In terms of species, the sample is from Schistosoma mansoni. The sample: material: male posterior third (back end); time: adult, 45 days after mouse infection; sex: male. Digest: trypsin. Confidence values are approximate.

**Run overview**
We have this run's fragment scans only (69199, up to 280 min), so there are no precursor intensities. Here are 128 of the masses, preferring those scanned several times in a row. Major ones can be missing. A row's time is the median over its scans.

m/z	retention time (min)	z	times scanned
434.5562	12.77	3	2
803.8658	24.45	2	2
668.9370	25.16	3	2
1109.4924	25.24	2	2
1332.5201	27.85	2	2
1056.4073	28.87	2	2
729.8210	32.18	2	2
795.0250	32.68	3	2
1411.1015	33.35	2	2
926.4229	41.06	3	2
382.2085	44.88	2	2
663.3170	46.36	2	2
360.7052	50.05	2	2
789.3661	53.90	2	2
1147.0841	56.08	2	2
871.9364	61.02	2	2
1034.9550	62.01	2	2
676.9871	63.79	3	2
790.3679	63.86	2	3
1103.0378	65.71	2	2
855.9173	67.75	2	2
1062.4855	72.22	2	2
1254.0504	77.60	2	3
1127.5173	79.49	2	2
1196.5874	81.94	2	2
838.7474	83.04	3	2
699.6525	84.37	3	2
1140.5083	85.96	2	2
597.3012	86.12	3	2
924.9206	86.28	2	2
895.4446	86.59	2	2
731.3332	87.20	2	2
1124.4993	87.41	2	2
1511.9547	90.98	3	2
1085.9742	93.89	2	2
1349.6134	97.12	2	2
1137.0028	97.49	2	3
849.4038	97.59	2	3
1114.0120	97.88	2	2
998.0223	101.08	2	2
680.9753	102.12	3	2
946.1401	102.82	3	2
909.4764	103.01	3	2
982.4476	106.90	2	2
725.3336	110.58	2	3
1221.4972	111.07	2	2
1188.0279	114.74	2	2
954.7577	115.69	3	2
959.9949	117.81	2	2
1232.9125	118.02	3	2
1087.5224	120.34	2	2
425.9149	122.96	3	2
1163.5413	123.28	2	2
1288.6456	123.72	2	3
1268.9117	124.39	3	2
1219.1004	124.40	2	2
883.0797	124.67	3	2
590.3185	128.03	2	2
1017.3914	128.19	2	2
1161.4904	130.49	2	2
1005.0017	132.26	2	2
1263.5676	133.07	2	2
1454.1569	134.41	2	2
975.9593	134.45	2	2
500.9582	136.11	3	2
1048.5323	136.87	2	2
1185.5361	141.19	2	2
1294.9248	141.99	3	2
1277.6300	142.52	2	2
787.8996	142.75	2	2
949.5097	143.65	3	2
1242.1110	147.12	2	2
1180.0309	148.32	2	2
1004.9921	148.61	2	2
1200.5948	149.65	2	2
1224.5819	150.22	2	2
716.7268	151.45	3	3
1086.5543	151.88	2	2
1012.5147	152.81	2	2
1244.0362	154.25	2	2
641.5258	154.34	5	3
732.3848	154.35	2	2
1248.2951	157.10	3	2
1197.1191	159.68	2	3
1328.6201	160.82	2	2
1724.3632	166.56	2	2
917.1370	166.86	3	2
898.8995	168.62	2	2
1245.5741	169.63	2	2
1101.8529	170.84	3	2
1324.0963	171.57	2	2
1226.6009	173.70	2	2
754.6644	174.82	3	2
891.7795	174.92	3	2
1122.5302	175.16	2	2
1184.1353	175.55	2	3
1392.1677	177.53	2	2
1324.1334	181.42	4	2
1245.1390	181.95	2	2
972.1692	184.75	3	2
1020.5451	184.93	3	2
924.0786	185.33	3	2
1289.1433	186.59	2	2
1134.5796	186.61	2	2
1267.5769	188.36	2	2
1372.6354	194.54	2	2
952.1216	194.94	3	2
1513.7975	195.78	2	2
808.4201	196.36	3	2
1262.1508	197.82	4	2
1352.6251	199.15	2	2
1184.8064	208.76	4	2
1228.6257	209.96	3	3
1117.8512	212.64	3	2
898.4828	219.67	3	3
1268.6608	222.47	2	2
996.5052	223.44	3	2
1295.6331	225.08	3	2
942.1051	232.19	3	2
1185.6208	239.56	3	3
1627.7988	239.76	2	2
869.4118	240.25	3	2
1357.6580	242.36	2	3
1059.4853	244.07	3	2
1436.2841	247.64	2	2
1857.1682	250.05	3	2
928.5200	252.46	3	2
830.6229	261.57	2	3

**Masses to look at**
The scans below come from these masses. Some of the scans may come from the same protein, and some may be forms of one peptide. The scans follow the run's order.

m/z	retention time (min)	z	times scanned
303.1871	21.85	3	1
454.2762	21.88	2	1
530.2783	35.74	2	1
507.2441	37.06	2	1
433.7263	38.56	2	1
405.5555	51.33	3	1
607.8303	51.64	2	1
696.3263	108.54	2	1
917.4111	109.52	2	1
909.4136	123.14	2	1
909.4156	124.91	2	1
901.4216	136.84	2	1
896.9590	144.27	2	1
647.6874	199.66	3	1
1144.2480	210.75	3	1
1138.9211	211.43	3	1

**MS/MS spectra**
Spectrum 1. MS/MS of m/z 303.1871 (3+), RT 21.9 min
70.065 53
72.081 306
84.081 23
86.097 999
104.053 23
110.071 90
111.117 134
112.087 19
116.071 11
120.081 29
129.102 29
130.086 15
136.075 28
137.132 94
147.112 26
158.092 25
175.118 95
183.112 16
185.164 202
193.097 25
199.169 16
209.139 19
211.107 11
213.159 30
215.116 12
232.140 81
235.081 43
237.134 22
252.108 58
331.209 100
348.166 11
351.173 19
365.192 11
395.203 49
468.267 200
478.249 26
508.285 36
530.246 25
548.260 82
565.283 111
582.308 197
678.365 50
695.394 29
Top hit: IVINHVGR
Match confidence: confident, 99%
From: T-complex protein 1 subunit theta (G4VPS5)
Ion assignments: 175.12 is y1, 232.14 is y2, 331.21 is y3, 468.27 is y4, 582.31 is y5, 695.39 is y6, 213.16 is b2, 158.09 is y1-NH3, 215.12 is y2-NH3, 565.28 is y5-NH3, 678.37 is y6-NH3, 185.16 is a2, 209.14 is HV-CO internal, 237.13 is HV internal, 252.11 is NH internal, 365.19 is INH internal, 72.08 is imm(V), 86.10 is imm(L/I), 110.07 is imm(H), 112.09 is imm(R-NH3)

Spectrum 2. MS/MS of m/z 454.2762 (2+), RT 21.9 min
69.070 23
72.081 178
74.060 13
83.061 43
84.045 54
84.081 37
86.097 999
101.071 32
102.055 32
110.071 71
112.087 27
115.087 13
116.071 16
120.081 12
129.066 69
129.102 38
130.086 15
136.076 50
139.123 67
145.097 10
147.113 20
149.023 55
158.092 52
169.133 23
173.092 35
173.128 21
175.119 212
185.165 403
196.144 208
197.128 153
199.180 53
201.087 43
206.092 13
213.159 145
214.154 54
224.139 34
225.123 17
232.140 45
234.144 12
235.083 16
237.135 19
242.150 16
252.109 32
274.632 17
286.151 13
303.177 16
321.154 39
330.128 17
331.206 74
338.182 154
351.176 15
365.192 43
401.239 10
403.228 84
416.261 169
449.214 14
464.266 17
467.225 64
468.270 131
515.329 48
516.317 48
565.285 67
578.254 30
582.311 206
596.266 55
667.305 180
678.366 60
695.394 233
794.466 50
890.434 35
Same neutral mass as scan 1, in a different charge state and at about the same time. Recurring here: that scan's b2, y1, y2, y3, y4, y5 and y6.
Top hit: IVINHVGR
Match confidence: confident, 99%
From: T-complex protein 1 subunit theta (G4VPS5)
Ion assignments: 175.12 is y1, 232.14 is y2, 331.21 is y3, 468.27 is y4, 582.31 is y5, 695.39 is y6, 794.47 is y7, 213.16 is b2, 158.09 is y1-NH3, 565.29 is y5-NH3, 678.37 is y6-NH3, 185.17 is a2, 237.14 is HV internal, 252.11 is NH internal, 351.18 is NHV internal, 365.19 is INH internal, 72.08 is imm(V), 86.10 is imm(L/I), 110.07 is imm(H), 112.09 is imm(R-NH3)

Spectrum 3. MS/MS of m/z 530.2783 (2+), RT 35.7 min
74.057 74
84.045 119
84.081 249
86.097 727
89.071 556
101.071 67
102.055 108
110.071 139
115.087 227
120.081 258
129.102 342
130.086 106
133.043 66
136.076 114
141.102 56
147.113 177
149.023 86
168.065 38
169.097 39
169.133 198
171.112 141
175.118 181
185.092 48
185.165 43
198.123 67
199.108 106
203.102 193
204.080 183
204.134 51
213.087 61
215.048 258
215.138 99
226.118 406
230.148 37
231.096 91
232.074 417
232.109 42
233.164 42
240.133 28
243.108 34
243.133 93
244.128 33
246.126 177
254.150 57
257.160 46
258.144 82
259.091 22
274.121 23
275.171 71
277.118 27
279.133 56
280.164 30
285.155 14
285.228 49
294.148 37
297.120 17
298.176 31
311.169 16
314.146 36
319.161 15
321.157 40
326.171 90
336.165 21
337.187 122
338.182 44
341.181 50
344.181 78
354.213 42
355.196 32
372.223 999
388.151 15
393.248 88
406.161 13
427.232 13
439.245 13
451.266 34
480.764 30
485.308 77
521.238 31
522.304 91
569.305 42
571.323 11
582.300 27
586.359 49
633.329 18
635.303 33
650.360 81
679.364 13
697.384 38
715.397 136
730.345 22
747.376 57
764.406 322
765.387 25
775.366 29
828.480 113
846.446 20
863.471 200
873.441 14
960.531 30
Top hit: AC[+57.0215]IETLPQK
Match confidence: confident, 99%
From: T-complex protein 1 subunit theta (G4VPS5)
Ion assignments: 147.11 is y1, 275.17 is y2, 372.22 is y3, 485.31 is y4, 586.36 is y5, 715.40 is y6, 828.48 is y7, 232.07 is b2, 129.10 is y1-H2O, 130.09 is y1-NH3, 257.16 is y2-H2O, 258.14 is y2-NH3, 354.21 is y3-H2O, 355.20 is y3-NH3, 697.38 is y6-H2O, 204.08 is a2, 326.17 is IET-H2O internal, 344.18 is IET internal, 84.05 is imm(E-H2O), 84.08 is imm(K-NH3), 86.10 is imm(L/I), 101.07 is imm(Q), 102.06 is imm(E), 133.04 is imm(C(cam))

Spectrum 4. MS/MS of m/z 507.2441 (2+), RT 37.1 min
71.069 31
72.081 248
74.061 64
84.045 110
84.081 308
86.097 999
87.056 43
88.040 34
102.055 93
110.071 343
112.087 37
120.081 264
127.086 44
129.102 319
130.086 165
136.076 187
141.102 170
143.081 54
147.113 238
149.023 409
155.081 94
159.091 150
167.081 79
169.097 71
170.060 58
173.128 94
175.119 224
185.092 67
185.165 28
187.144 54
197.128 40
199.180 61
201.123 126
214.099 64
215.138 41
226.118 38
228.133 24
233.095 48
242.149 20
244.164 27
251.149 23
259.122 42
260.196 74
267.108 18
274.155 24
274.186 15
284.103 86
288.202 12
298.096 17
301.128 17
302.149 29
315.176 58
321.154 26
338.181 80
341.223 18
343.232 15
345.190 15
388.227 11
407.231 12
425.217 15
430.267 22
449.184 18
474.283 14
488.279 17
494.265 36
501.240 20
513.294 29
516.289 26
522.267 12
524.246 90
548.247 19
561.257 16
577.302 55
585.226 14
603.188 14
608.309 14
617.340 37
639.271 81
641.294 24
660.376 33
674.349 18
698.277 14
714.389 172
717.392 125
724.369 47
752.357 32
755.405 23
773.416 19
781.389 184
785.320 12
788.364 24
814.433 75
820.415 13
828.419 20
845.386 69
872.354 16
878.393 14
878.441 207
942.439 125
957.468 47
Top hit: APGFM[+15.9949]SM[+15.9949]LK
Match confidence: confident, 99%
From: T-complex protein 1 subunit theta (G4VPS5)
Ion assignments: 147.11 is y1, 260.20 is y2, 407.23 is y3, 494.27 is y4, 641.29 is y5, 321.15 is y5++, 788.36 is y6, 845.39 is y7, 942.44 is y8, 169.10 is b2, 226.12 is b3, 129.10 is y1-H2O, 130.09 is y1-NH3, 343.23 is y3-CH4SO, 430.27 is y4-CH4SO, 577.30 is y5-CH4SO, 724.37 is y6-CH4SO, 781.39 is y7-CH4SO, 878.44 is y8-CH4SO, 141.10 is a2, 302.15 is PGF internal, 449.18 is PGFM[+15.9949] internal, 84.08 is imm(K-NH3), 86.10 is imm(L/I), 120.08 is imm(F)

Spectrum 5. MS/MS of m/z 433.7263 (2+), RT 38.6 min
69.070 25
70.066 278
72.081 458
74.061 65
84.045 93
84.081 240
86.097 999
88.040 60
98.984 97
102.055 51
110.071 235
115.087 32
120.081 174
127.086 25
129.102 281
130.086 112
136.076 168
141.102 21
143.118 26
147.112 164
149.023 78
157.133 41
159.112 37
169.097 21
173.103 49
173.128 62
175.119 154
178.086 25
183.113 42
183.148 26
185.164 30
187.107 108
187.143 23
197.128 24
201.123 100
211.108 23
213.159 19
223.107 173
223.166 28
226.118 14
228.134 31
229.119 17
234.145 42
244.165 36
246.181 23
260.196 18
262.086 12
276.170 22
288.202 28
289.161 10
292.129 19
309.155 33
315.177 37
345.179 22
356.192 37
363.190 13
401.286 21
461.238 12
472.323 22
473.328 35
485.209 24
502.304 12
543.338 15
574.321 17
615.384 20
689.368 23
Top hit: LNM[+15.9949]M[+15.9949]VVK
Match confidence: confident, 98%
From: T-complex protein 1 subunit theta (G4VPS5)
Ion assignments: 147.11 is y1, 246.18 is y2, 228.13 is b2, 129.10 is y1-H2O, 130.09 is y1-NH3, 689.37 is y6-CH4SO, 211.11 is b2-NH3, 72.08 is imm(V), 84.08 is imm(K-NH3), 86.10 is imm(L/I)

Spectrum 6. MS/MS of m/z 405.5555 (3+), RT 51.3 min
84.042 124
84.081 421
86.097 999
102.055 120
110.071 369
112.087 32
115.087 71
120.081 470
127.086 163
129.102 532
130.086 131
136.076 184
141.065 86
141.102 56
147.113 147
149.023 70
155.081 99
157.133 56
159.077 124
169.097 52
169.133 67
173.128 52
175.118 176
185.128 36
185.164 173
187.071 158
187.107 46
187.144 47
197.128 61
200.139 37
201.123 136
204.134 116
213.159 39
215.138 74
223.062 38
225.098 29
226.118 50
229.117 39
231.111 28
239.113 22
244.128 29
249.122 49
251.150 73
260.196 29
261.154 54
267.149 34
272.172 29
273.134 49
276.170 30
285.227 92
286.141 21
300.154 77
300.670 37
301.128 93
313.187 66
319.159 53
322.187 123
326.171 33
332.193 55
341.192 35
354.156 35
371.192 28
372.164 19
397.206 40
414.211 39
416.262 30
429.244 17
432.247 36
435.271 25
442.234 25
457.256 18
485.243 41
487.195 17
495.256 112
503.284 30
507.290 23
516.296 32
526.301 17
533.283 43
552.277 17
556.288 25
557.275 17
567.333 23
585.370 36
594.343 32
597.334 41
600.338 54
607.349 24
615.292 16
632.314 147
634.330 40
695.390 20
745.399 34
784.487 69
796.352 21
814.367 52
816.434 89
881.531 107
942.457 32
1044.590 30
Top hit: VGELALHYANK
Match confidence: confident, 99%
From: T-complex protein 1 subunit theta (G4VPS5)
Ion assignments: 147.11 is y1, 261.15 is y2, 332.19 is y3, 495.26 is y4, 632.31 is y5, 745.40 is y6, 816.43 is y7, 286.14 is b3, 442.23 is b8++, 130.09 is y1-NH3, 244.13 is y2-NH3, 615.29 is y5-NH3, 129.10 is a2, 300.15 is GEL internal, 322.19 is ALH internal, 371.19 is GELA internal, 372.16 is HYA internal, 414.21 is LHY internal, 435.27 is LALH internal, 84.08 is imm(K-NH3), 86.10 is imm(L/I), 102.06 is imm(E), 110.07 is imm(H), 136.08 is imm(Y)

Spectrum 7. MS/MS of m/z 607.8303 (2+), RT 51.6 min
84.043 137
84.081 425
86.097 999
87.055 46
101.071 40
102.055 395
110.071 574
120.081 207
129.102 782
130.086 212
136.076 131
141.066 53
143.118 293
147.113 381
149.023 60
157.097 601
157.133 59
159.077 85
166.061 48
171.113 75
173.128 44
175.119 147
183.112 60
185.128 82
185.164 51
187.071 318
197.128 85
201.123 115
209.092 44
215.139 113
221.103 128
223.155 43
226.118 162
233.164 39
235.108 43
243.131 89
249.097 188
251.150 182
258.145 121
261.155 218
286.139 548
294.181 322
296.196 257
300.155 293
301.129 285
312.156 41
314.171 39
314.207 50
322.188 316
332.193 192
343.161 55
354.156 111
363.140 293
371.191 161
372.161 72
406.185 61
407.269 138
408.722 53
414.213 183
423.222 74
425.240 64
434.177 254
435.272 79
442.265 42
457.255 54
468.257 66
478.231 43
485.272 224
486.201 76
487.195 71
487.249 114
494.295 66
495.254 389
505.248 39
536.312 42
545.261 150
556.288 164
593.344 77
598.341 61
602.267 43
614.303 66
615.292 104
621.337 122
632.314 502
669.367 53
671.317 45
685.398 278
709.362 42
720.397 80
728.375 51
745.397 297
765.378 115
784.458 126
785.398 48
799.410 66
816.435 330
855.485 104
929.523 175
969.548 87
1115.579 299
The same neutral mass as scan 6, in a different charge state and at about the same time. Shared peaks include scan 6's b3, y1, y2, y3, y4, y5, y6 and y7.
Top hit: VGELALHYANK
Match confidence: confident, 99%
From: T-complex protein 1 subunit theta (G4VPS5)
Ion assignments: 147.11 is y1, 261.16 is y2, 332.19 is y3, 495.25 is y4, 632.31 is y5, 745.40 is y6, 816.44 is y7, 408.72 is y7++, 929.52 is y8, 1115.58 is y10, 157.10 is b2, 286.14 is b3, 720.40 is b7, 130.09 is y1-NH3, 478.23 is y4-NH3, 615.29 is y5-NH3, 728.38 is y6-NH3, 799.41 is y7-NH3, 129.10 is a2, 258.15 is a3, 157.13 is LA-CO internal, 159.08 is GE-CO internal, 185.13 is LA internal, 187.07 is GE internal, 215.14 is EL-CO internal, 223.16 is LH-CO internal, 235.11 is YA internal, 243.13 is EL internal, 251.15 is LH internal, 300.16 is GEL internal, 301.13 is HY internal, 314.17 is ELA internal, 322.19 is ALH internal, 371.19 is GELA internal, 414.21 is LHY internal, 435.27 is LALH internal, 84.04 is imm(E-H2O), 84.08 is imm(K-NH3), 86.10 is imm(L/I), 87.06 is imm(N), 102.06 is imm(E), 110.07 is imm(H), 136.08 is imm(Y)

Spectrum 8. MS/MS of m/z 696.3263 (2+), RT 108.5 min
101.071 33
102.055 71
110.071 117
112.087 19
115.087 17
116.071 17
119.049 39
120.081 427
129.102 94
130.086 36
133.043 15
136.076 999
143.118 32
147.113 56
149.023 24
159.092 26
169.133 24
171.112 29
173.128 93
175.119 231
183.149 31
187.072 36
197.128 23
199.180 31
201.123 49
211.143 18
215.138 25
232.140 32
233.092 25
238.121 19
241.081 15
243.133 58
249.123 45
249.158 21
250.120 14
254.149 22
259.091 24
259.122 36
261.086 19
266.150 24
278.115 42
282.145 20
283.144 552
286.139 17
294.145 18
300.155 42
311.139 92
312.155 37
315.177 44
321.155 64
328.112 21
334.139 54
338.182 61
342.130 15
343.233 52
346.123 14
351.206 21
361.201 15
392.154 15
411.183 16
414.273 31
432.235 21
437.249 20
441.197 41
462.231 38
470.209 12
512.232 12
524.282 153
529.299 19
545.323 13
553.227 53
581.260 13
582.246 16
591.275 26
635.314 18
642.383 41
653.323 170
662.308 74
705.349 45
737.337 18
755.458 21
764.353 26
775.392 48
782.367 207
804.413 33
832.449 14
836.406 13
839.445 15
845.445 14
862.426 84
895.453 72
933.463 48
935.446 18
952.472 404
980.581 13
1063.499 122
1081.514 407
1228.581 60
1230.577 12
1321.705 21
Top hit: YFEGLEESVYR
Match confidence: confident, 99%
From: T-complex protein 1 subunit theta (G4VPS5)
Ion assignments: 175.12 is y1, 338.18 is y2, 437.25 is y3, 524.28 is y4, 653.32 is y5, 782.37 is y6, 895.45 is y7, 952.47 is y8, 1081.51 is y9, 1228.58 is y10, 311.14 is b2, 321.16 is y2-NH3, 635.31 is y5-H2O, 764.35 is y6-H2O, 935.45 is y8-NH3, 1063.50 is y9-H2O, 283.14 is a2, 143.12 is GL-CO internal, 171.11 is GL internal, 187.07 is EG internal, 215.14 is LE-CO internal, 241.08 is EE-H2O internal, 243.13 is LE internal, 259.09 is EE internal, 282.15 is EGL-H2O internal, 300.16 is EGL internal, 328.11 is EES-H2O internal, 334.14 is FEG internal, 346.12 is EES internal, 102.06 is imm(E), 112.09 is imm(R-NH3), 120.08 is imm(F), 136.08 is imm(Y)

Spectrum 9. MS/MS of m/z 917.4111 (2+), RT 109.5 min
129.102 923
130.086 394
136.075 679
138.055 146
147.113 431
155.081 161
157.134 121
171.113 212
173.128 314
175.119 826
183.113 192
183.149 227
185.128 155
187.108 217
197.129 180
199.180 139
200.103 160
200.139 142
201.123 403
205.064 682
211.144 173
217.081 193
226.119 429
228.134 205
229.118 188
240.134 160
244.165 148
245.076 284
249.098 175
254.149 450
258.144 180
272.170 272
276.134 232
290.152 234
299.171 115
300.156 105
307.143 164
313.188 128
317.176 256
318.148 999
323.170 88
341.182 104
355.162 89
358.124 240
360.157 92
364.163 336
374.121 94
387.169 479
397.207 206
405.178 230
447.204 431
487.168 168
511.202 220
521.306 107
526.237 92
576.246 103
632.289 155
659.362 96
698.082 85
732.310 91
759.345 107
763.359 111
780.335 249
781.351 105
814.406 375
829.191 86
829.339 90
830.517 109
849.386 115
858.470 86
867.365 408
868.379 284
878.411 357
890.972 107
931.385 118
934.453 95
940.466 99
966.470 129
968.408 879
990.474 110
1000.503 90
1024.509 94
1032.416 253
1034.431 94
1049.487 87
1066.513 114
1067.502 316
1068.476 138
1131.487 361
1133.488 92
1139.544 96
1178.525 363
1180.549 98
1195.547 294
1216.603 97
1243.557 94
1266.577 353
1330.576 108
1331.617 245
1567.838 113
Top hit: M[+15.9949]GLSVAQVTSGFEM[+15.9949]GC[+57.0215]K
Match confidence: confident, 99%
From: T-complex protein 1 subunit theta (G4VPS5)
Ion assignments: 147.11 is y1, 307.14 is y2, 364.16 is y3, 511.20 is y4, 1032.42 is y9, 1131.49 is y10, 1330.58 is y12, 205.06 is b2, 318.15 is b3, 405.18 is b4, 990.47 is b10, 129.10 is y1-H2O, 130.09 is y1-NH3, 447.20 is y4-CH4SO, 576.25 is y5-CH4SO, 780.34 is y7-CH4SO, 867.37 is y8-CH4SO, 968.41 is y9-CH4SO, 1195.55 is y11-CH4SO, 1266.58 is y12-CH4SO, 254.15 is b3-CH4SO, 341.18 is b4-CH4SO, 387.17 is b4-H2O, 290.15 is a3, 240.13 is GLS-H2O internal, 258.14 is GLS internal, 299.17 is VAQ internal

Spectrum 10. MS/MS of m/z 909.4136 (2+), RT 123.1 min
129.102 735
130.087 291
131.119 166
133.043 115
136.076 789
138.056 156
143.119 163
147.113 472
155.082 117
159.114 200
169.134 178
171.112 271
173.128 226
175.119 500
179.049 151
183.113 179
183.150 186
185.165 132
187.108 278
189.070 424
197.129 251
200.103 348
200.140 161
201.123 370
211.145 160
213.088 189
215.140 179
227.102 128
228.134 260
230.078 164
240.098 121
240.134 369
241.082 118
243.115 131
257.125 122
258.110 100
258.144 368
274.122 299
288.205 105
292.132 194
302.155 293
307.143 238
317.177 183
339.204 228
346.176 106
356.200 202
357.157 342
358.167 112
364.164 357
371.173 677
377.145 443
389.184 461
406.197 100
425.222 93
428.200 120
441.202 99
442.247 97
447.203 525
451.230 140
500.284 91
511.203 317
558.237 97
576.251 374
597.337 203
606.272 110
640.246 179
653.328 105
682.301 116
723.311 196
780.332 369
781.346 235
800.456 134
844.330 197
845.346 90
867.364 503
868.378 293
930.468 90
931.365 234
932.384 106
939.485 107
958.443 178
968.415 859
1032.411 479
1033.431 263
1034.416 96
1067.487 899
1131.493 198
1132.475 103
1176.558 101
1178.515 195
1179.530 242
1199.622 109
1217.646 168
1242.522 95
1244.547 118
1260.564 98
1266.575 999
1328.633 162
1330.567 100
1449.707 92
Against scan 9, the neutral mass is about 16.00 Da lighter. The peaks in common include that scan's y1, y2, y3, y4, y9, y10 and y12. Shifted by that mass: scan 9's b2 to 189.07, b3 to 302.16, b4 to 389.18.
Top hit: MGLSVAQVTSGFEM[+15.9949]GC[+57.0215]K
Match confidence: confident, 99%
From: T-complex protein 1 subunit theta (G4VPS5)
Ion assignments: 147.11 is y1, 307.14 is y2, 364.16 is y3, 511.20 is y4, 640.25 is y5, 844.33 is y7, 931.37 is y8, 1032.41 is y9, 1131.49 is y10, 1330.57 is y12, 189.07 is b2, 302.16 is b3, 389.18 is b4, 129.10 is y1-H2O, 130.09 is y1-NH3, 447.20 is y4-CH4SO, 723.31 is y6-CH4SO, 780.33 is y7-CH4SO, 867.36 is y8-CH4SO, 968.42 is y9-CH4SO, 1067.49 is y10-CH4SO, 1242.52 is y11-NH3, 1266.58 is y12-CH4SO, 371.17 is b4-H2O, 240.13 is GLS-H2O internal, 258.14 is GLS internal, 133.04 is imm(C(cam))

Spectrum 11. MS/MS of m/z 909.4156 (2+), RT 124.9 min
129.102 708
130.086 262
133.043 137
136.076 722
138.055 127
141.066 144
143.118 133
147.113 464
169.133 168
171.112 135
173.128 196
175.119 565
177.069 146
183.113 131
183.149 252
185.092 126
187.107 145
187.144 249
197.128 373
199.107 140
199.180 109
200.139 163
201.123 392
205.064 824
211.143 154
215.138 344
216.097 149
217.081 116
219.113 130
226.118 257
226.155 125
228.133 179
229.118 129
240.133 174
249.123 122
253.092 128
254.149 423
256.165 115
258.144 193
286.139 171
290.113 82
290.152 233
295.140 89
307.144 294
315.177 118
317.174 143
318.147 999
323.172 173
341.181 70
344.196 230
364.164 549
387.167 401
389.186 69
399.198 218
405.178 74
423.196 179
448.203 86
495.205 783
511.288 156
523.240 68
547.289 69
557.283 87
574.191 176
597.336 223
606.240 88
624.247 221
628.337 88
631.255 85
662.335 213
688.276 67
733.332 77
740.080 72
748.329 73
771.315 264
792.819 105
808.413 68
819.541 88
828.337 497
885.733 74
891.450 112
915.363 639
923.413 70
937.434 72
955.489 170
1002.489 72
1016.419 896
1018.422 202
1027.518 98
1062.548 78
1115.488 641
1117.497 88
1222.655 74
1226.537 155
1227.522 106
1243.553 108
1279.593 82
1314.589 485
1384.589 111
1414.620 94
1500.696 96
The same precursor as scan 10, but 2 min later. A modification may sit on another residue here, which would move the fragments between the two sites. The peaks in common include scan 10's y1, y2 and y3.
Top hit: M[+15.9949]GLSVAQVTSGFEMGC[+57.0215]K
Match confidence: confident, 99%
From: T-complex protein 1 subunit theta (G4VPS5)
Ion assignments: 147.11 is y1, 307.14 is y2, 364.16 is y3, 495.21 is y4, 624.25 is y5, 771.32 is y6, 828.34 is y7, 915.36 is y8, 1016.42 is y9, 1115.49 is y10, 1243.55 is y11, 1314.59 is y12, 1500.70 is y14, 205.06 is b2, 318.15 is b3, 405.18 is b4, 129.10 is y1-H2O, 130.09 is y1-NH3, 290.11 is y2-NH3, 606.24 is y5-H2O, 141.07 is b2-CH4SO, 254.15 is b3-CH4SO, 341.18 is b4-CH4SO, 387.17 is b4-H2O, 511.29 is b6-CH4SO, 177.07 is a2, 290.15 is a3, 143.12 is GL-CO internal, 171.11 is GL internal, 173.13 is LS-CO internal, 183.11 is LS-H2O internal, 187.11 is SV internal, 200.14 is QV-CO internal, 201.12 is LS internal, 228.13 is QV internal, 240.13 is GLS-H2O internal, 258.14 is GLS internal, 133.04 is imm(C(cam))

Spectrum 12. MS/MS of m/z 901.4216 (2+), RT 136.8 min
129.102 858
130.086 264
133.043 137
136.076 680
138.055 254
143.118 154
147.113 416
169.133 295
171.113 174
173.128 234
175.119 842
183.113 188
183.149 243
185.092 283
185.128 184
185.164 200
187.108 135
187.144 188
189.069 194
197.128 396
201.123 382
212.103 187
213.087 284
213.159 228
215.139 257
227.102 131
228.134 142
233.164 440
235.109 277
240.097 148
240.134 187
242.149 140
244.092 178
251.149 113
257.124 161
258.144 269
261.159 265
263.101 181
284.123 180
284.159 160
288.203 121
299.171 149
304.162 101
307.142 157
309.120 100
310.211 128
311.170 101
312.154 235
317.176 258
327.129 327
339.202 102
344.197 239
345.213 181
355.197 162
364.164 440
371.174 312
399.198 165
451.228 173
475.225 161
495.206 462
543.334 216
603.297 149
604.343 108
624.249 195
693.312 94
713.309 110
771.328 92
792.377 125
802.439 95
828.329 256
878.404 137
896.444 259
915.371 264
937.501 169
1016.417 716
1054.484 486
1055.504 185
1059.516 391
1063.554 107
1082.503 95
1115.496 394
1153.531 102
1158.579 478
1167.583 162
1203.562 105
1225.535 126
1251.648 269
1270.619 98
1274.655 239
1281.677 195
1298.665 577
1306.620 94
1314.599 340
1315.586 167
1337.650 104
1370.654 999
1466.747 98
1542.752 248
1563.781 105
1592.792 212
Relative to scan 10, this peptide measures about 15.98 Da lighter. The peaks in common include that scan's b2, y1, y2 and y3. Moved by the same mass: scan 10's y5 to 624.25, y7 to 828.33, y8 to 915.37, y9 to 1016.42, y10 to 1115.50.
Top hit: MGLSVAQVTSGFEMGC[+57.0215]K
Match confidence: confident, 99%
From: T-complex protein 1 subunit theta (G4VPS5)
Ion assignments: 147.11 is y1, 307.14 is y2, 364.16 is y3, 495.21 is y4, 624.25 is y5, 771.33 is y6, 828.33 is y7, 915.37 is y8, 1016.42 is y9, 1115.50 is y10, 1314.60 is y12, 189.07 is b2, 129.10 is y1-H2O, 130.09 is y1-NH3, 1225.54 is y11-H2O, 371.17 is b4-H2O, 133.04 is imm(C(cam))
Likely interfering peptide: FITAPDVYYETLSQR, charge 2, m/z 901.96; its peaks: 175.12 is y1, 261.16 is b2, 604.34 is y5, 896.44 is y7, 1059.52 is y8, 1158.58 is y9, 1370.65 is y11, 1542.75 is y13

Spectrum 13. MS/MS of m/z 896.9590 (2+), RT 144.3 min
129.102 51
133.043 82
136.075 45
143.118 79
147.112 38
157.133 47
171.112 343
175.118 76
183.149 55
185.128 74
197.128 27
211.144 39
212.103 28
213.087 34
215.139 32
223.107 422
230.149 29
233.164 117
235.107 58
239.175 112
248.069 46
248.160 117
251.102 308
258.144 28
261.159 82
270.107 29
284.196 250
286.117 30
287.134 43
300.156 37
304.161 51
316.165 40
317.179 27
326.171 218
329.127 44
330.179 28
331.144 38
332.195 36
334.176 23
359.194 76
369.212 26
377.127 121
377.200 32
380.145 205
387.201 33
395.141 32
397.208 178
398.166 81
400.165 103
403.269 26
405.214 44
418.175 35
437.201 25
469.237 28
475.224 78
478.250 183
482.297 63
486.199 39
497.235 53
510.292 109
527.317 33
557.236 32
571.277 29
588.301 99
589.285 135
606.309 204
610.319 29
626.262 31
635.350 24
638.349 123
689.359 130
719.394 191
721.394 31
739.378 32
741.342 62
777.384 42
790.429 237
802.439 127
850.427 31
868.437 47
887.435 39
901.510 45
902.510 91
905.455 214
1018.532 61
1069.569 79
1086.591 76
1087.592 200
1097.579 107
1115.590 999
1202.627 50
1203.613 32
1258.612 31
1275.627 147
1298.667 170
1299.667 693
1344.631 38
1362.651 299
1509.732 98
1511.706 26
Top hit: VAIFSC[+57.0215]PLDALQTETK
Match confidence: confident, 99%
From: T-complex protein 1 subunit theta (G4VPS5)
Ion assignments: 147.11 is y1, 248.16 is y2, 377.20 is y3, 478.25 is y4, 606.31 is y5, 719.39 is y6, 790.43 is y7, 905.46 is y8, 1018.53 is y9, 1115.59 is y10, 1275.63 is y11, 1362.65 is y12, 1509.73 is y13, 171.11 is b2, 284.20 is b3, 129.10 is y1-H2O, 230.15 is y2-H2O, 359.19 is y3-H2O, 588.30 is y5-H2O, 589.29 is y5-NH3, 1097.58 is y10-H2O, 1344.63 is y12-H2O, 143.12 is a2, 157.13 is AI-CO internal, 183.15 is PL-CO internal, 185.13 is AI internal, 211.14 is PL internal, 233.16 is IF-CO internal, 235.11 is FS internal, 248.07 is SC[+57.0215] internal, 261.16 is IF internal, 300.16 is LDA internal, 326.17 is PLD internal, 332.20 is AIF internal, 377.13 is FSC[+57.0215]-H2O internal, 395.14 is FSC[+57.0215] internal, 397.21 is PLDA internal, 486.20 is C[+57.0215]PLD internal, 510.29 is PLDAL internal, 638.35 is PLDALQ internal, 133.04 is imm(C(cam))

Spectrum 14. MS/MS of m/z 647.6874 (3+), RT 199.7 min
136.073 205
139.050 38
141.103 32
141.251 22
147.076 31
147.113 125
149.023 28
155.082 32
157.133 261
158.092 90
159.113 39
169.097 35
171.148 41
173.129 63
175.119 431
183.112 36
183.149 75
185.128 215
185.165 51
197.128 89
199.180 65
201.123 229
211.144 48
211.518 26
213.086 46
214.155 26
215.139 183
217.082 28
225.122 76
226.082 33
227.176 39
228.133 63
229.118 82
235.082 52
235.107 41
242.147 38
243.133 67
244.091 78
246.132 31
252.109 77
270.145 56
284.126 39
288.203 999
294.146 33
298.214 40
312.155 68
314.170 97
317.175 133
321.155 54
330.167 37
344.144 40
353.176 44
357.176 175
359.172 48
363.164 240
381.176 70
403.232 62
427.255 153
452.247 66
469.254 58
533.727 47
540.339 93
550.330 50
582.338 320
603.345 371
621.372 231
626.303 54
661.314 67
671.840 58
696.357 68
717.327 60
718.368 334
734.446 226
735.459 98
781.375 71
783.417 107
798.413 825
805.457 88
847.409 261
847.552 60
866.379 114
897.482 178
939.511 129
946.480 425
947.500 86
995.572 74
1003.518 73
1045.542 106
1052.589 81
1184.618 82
Top hit: ALEILNELVVEDLSDIR
Match confidence: confident, 99%
From: T-complex protein 1 subunit theta (G4VPS5)
Ion assignments: 175.12 is y1, 288.20 is y2, 403.23 is y3, 603.35 is y5, 718.37 is y6, 847.41 is y7, 946.48 is y8, 1045.54 is y9, 185.13 is b2, 314.17 is b3, 427.26 is b4, 540.34 is b5, 783.42 is b7, 995.57 is b9, 158.09 is y1-NH3, 157.13 is a2, 344.14 is VED internal, 357.18 is LNE internal

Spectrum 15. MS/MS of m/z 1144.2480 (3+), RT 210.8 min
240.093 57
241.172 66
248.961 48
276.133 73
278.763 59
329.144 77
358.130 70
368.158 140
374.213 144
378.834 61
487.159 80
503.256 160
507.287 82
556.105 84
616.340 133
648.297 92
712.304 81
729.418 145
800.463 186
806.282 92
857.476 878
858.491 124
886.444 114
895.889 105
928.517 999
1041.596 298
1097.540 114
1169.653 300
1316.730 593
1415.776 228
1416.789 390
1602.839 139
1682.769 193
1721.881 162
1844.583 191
Top hit: ILVM[+15.9949]ASQQQEQEAGDGTNVVFQLAGALLEQAR
Match confidence: fairly confident, 90%
From: T-complex protein 1 subunit theta (G4VPS5)
Ion assignments: 374.21 is y3, 503.26 is y4, 616.34 is y5, 729.42 is y6, 800.46 is y7, 857.48 is y8, 928.52 is y9, 1041.60 is y10, 1169.65 is y11, 1316.73 is y12, 1415.78 is y13, 276.13 is FQ internal, 329.14 is QEA internal, 1416.79 is y13 iso1

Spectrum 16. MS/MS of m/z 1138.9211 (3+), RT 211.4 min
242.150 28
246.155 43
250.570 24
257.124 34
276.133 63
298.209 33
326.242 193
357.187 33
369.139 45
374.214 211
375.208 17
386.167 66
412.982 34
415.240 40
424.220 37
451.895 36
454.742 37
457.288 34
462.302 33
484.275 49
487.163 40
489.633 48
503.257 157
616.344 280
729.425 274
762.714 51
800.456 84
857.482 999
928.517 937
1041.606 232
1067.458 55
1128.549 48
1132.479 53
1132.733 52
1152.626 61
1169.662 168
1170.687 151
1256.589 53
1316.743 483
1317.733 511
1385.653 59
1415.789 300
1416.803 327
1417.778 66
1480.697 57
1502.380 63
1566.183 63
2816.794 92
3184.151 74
Against scan 15, the neutral mass is about 15.98 Da lighter. Recurring here: that scan's y6, y7, y8, y9, y10, y11, y12 and y13.
Top hit: ILVMASQQQEQEAGDGTNVVFQLAGALLEQAR
Match confidence: fairly confident, 90%
From: T-complex protein 1 subunit theta (G4VPS5)
Ion assignments: 246.16 is y2, 374.21 is y3, 503.26 is y4, 616.34 is y5, 729.43 is y6, 800.46 is y7, 857.48 is y8, 928.52 is y9, 1041.61 is y10, 1169.66 is y11, 1316.74 is y12, 1415.79 is y13, 326.24 is b3, 457.29 is b4, 1385.65 is b12, 357.19 is y3-NH3, 1152.63 is y11-NH3, 242.15 is QL internal, 257.12 is QQ internal, 276.13 is FQ internal, 298.21 is ALL internal, 386.17 is QQE internal, 484.28 is LLEQ internal, 1416.80 is y13 iso1

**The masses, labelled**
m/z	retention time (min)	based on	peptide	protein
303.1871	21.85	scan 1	IVINHVGR	T-complex protein 1 subunit theta (G4VPS5)
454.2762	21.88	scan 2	IVINHVGR	T-complex protein 1 subunit theta (G4VPS5)
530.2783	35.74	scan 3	AC[+57.0215]IETLPQK	T-complex protein 1 subunit theta (G4VPS5)
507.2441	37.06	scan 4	APGFM[+15.9949]SM[+15.9949]LK	T-complex protein 1 subunit theta (G4VPS5)
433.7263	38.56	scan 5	LNM[+15.9949]M[+15.9949]VVK	T-complex protein 1 subunit theta (G4VPS5)
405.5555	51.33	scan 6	VGELALHYANK	T-complex protein 1 subunit theta (G4VPS5)
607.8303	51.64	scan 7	VGELALHYANK	T-complex protein 1 subunit theta (G4VPS5)
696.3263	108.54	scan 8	YFEGLEESVYR	T-complex protein 1 subunit theta (G4VPS5)
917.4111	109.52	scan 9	M[+15.9949]GLSVAQVTSGFEM[+15.9949]GC[+57.0215]K	T-complex protein 1 subunit theta (G4VPS5)
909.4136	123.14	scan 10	MGLSVAQVTSGFEM[+15.9949]GC[+57.0215]K	T-complex protein 1 subunit theta (G4VPS5)
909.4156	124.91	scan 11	M[+15.9949]GLSVAQVTSGFEMGC[+57.0215]K	T-complex protein 1 subunit theta (G4VPS5)
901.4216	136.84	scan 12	MGLSVAQVTSGFEMGC[+57.0215]K	T-complex protein 1 subunit theta (G4VPS5)
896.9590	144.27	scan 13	VAIFSC[+57.0215]PLDALQTETK	T-complex protein 1 subunit theta (G4VPS5)
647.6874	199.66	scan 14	ALEILNELVVEDLSDIR	T-complex protein 1 subunit theta (G4VPS5)
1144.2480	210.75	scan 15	ILVM[+15.9949]ASQQQEQEAGDGTNVVFQLAGALLEQAR	T-complex protein 1 subunit theta (G4VPS5)
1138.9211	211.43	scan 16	ILVMASQQQEQEAGDGTNVVFQLAGALLEQAR	T-complex protein 1 subunit theta (G4VPS5)

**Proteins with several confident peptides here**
- Scans 1, 2, 3, 4, 5, 6, 7, 8, 9, 10, 11, 12, 13, 14, 15 and 16: 10 peptides of T-complex protein 1 subunit theta (G4VPS5). These scans cover residues 8-16, 21-31, 55-62, 85-116, 121-137, 139-155, 186-194, 239-254 and 297-314 of its 545 residues.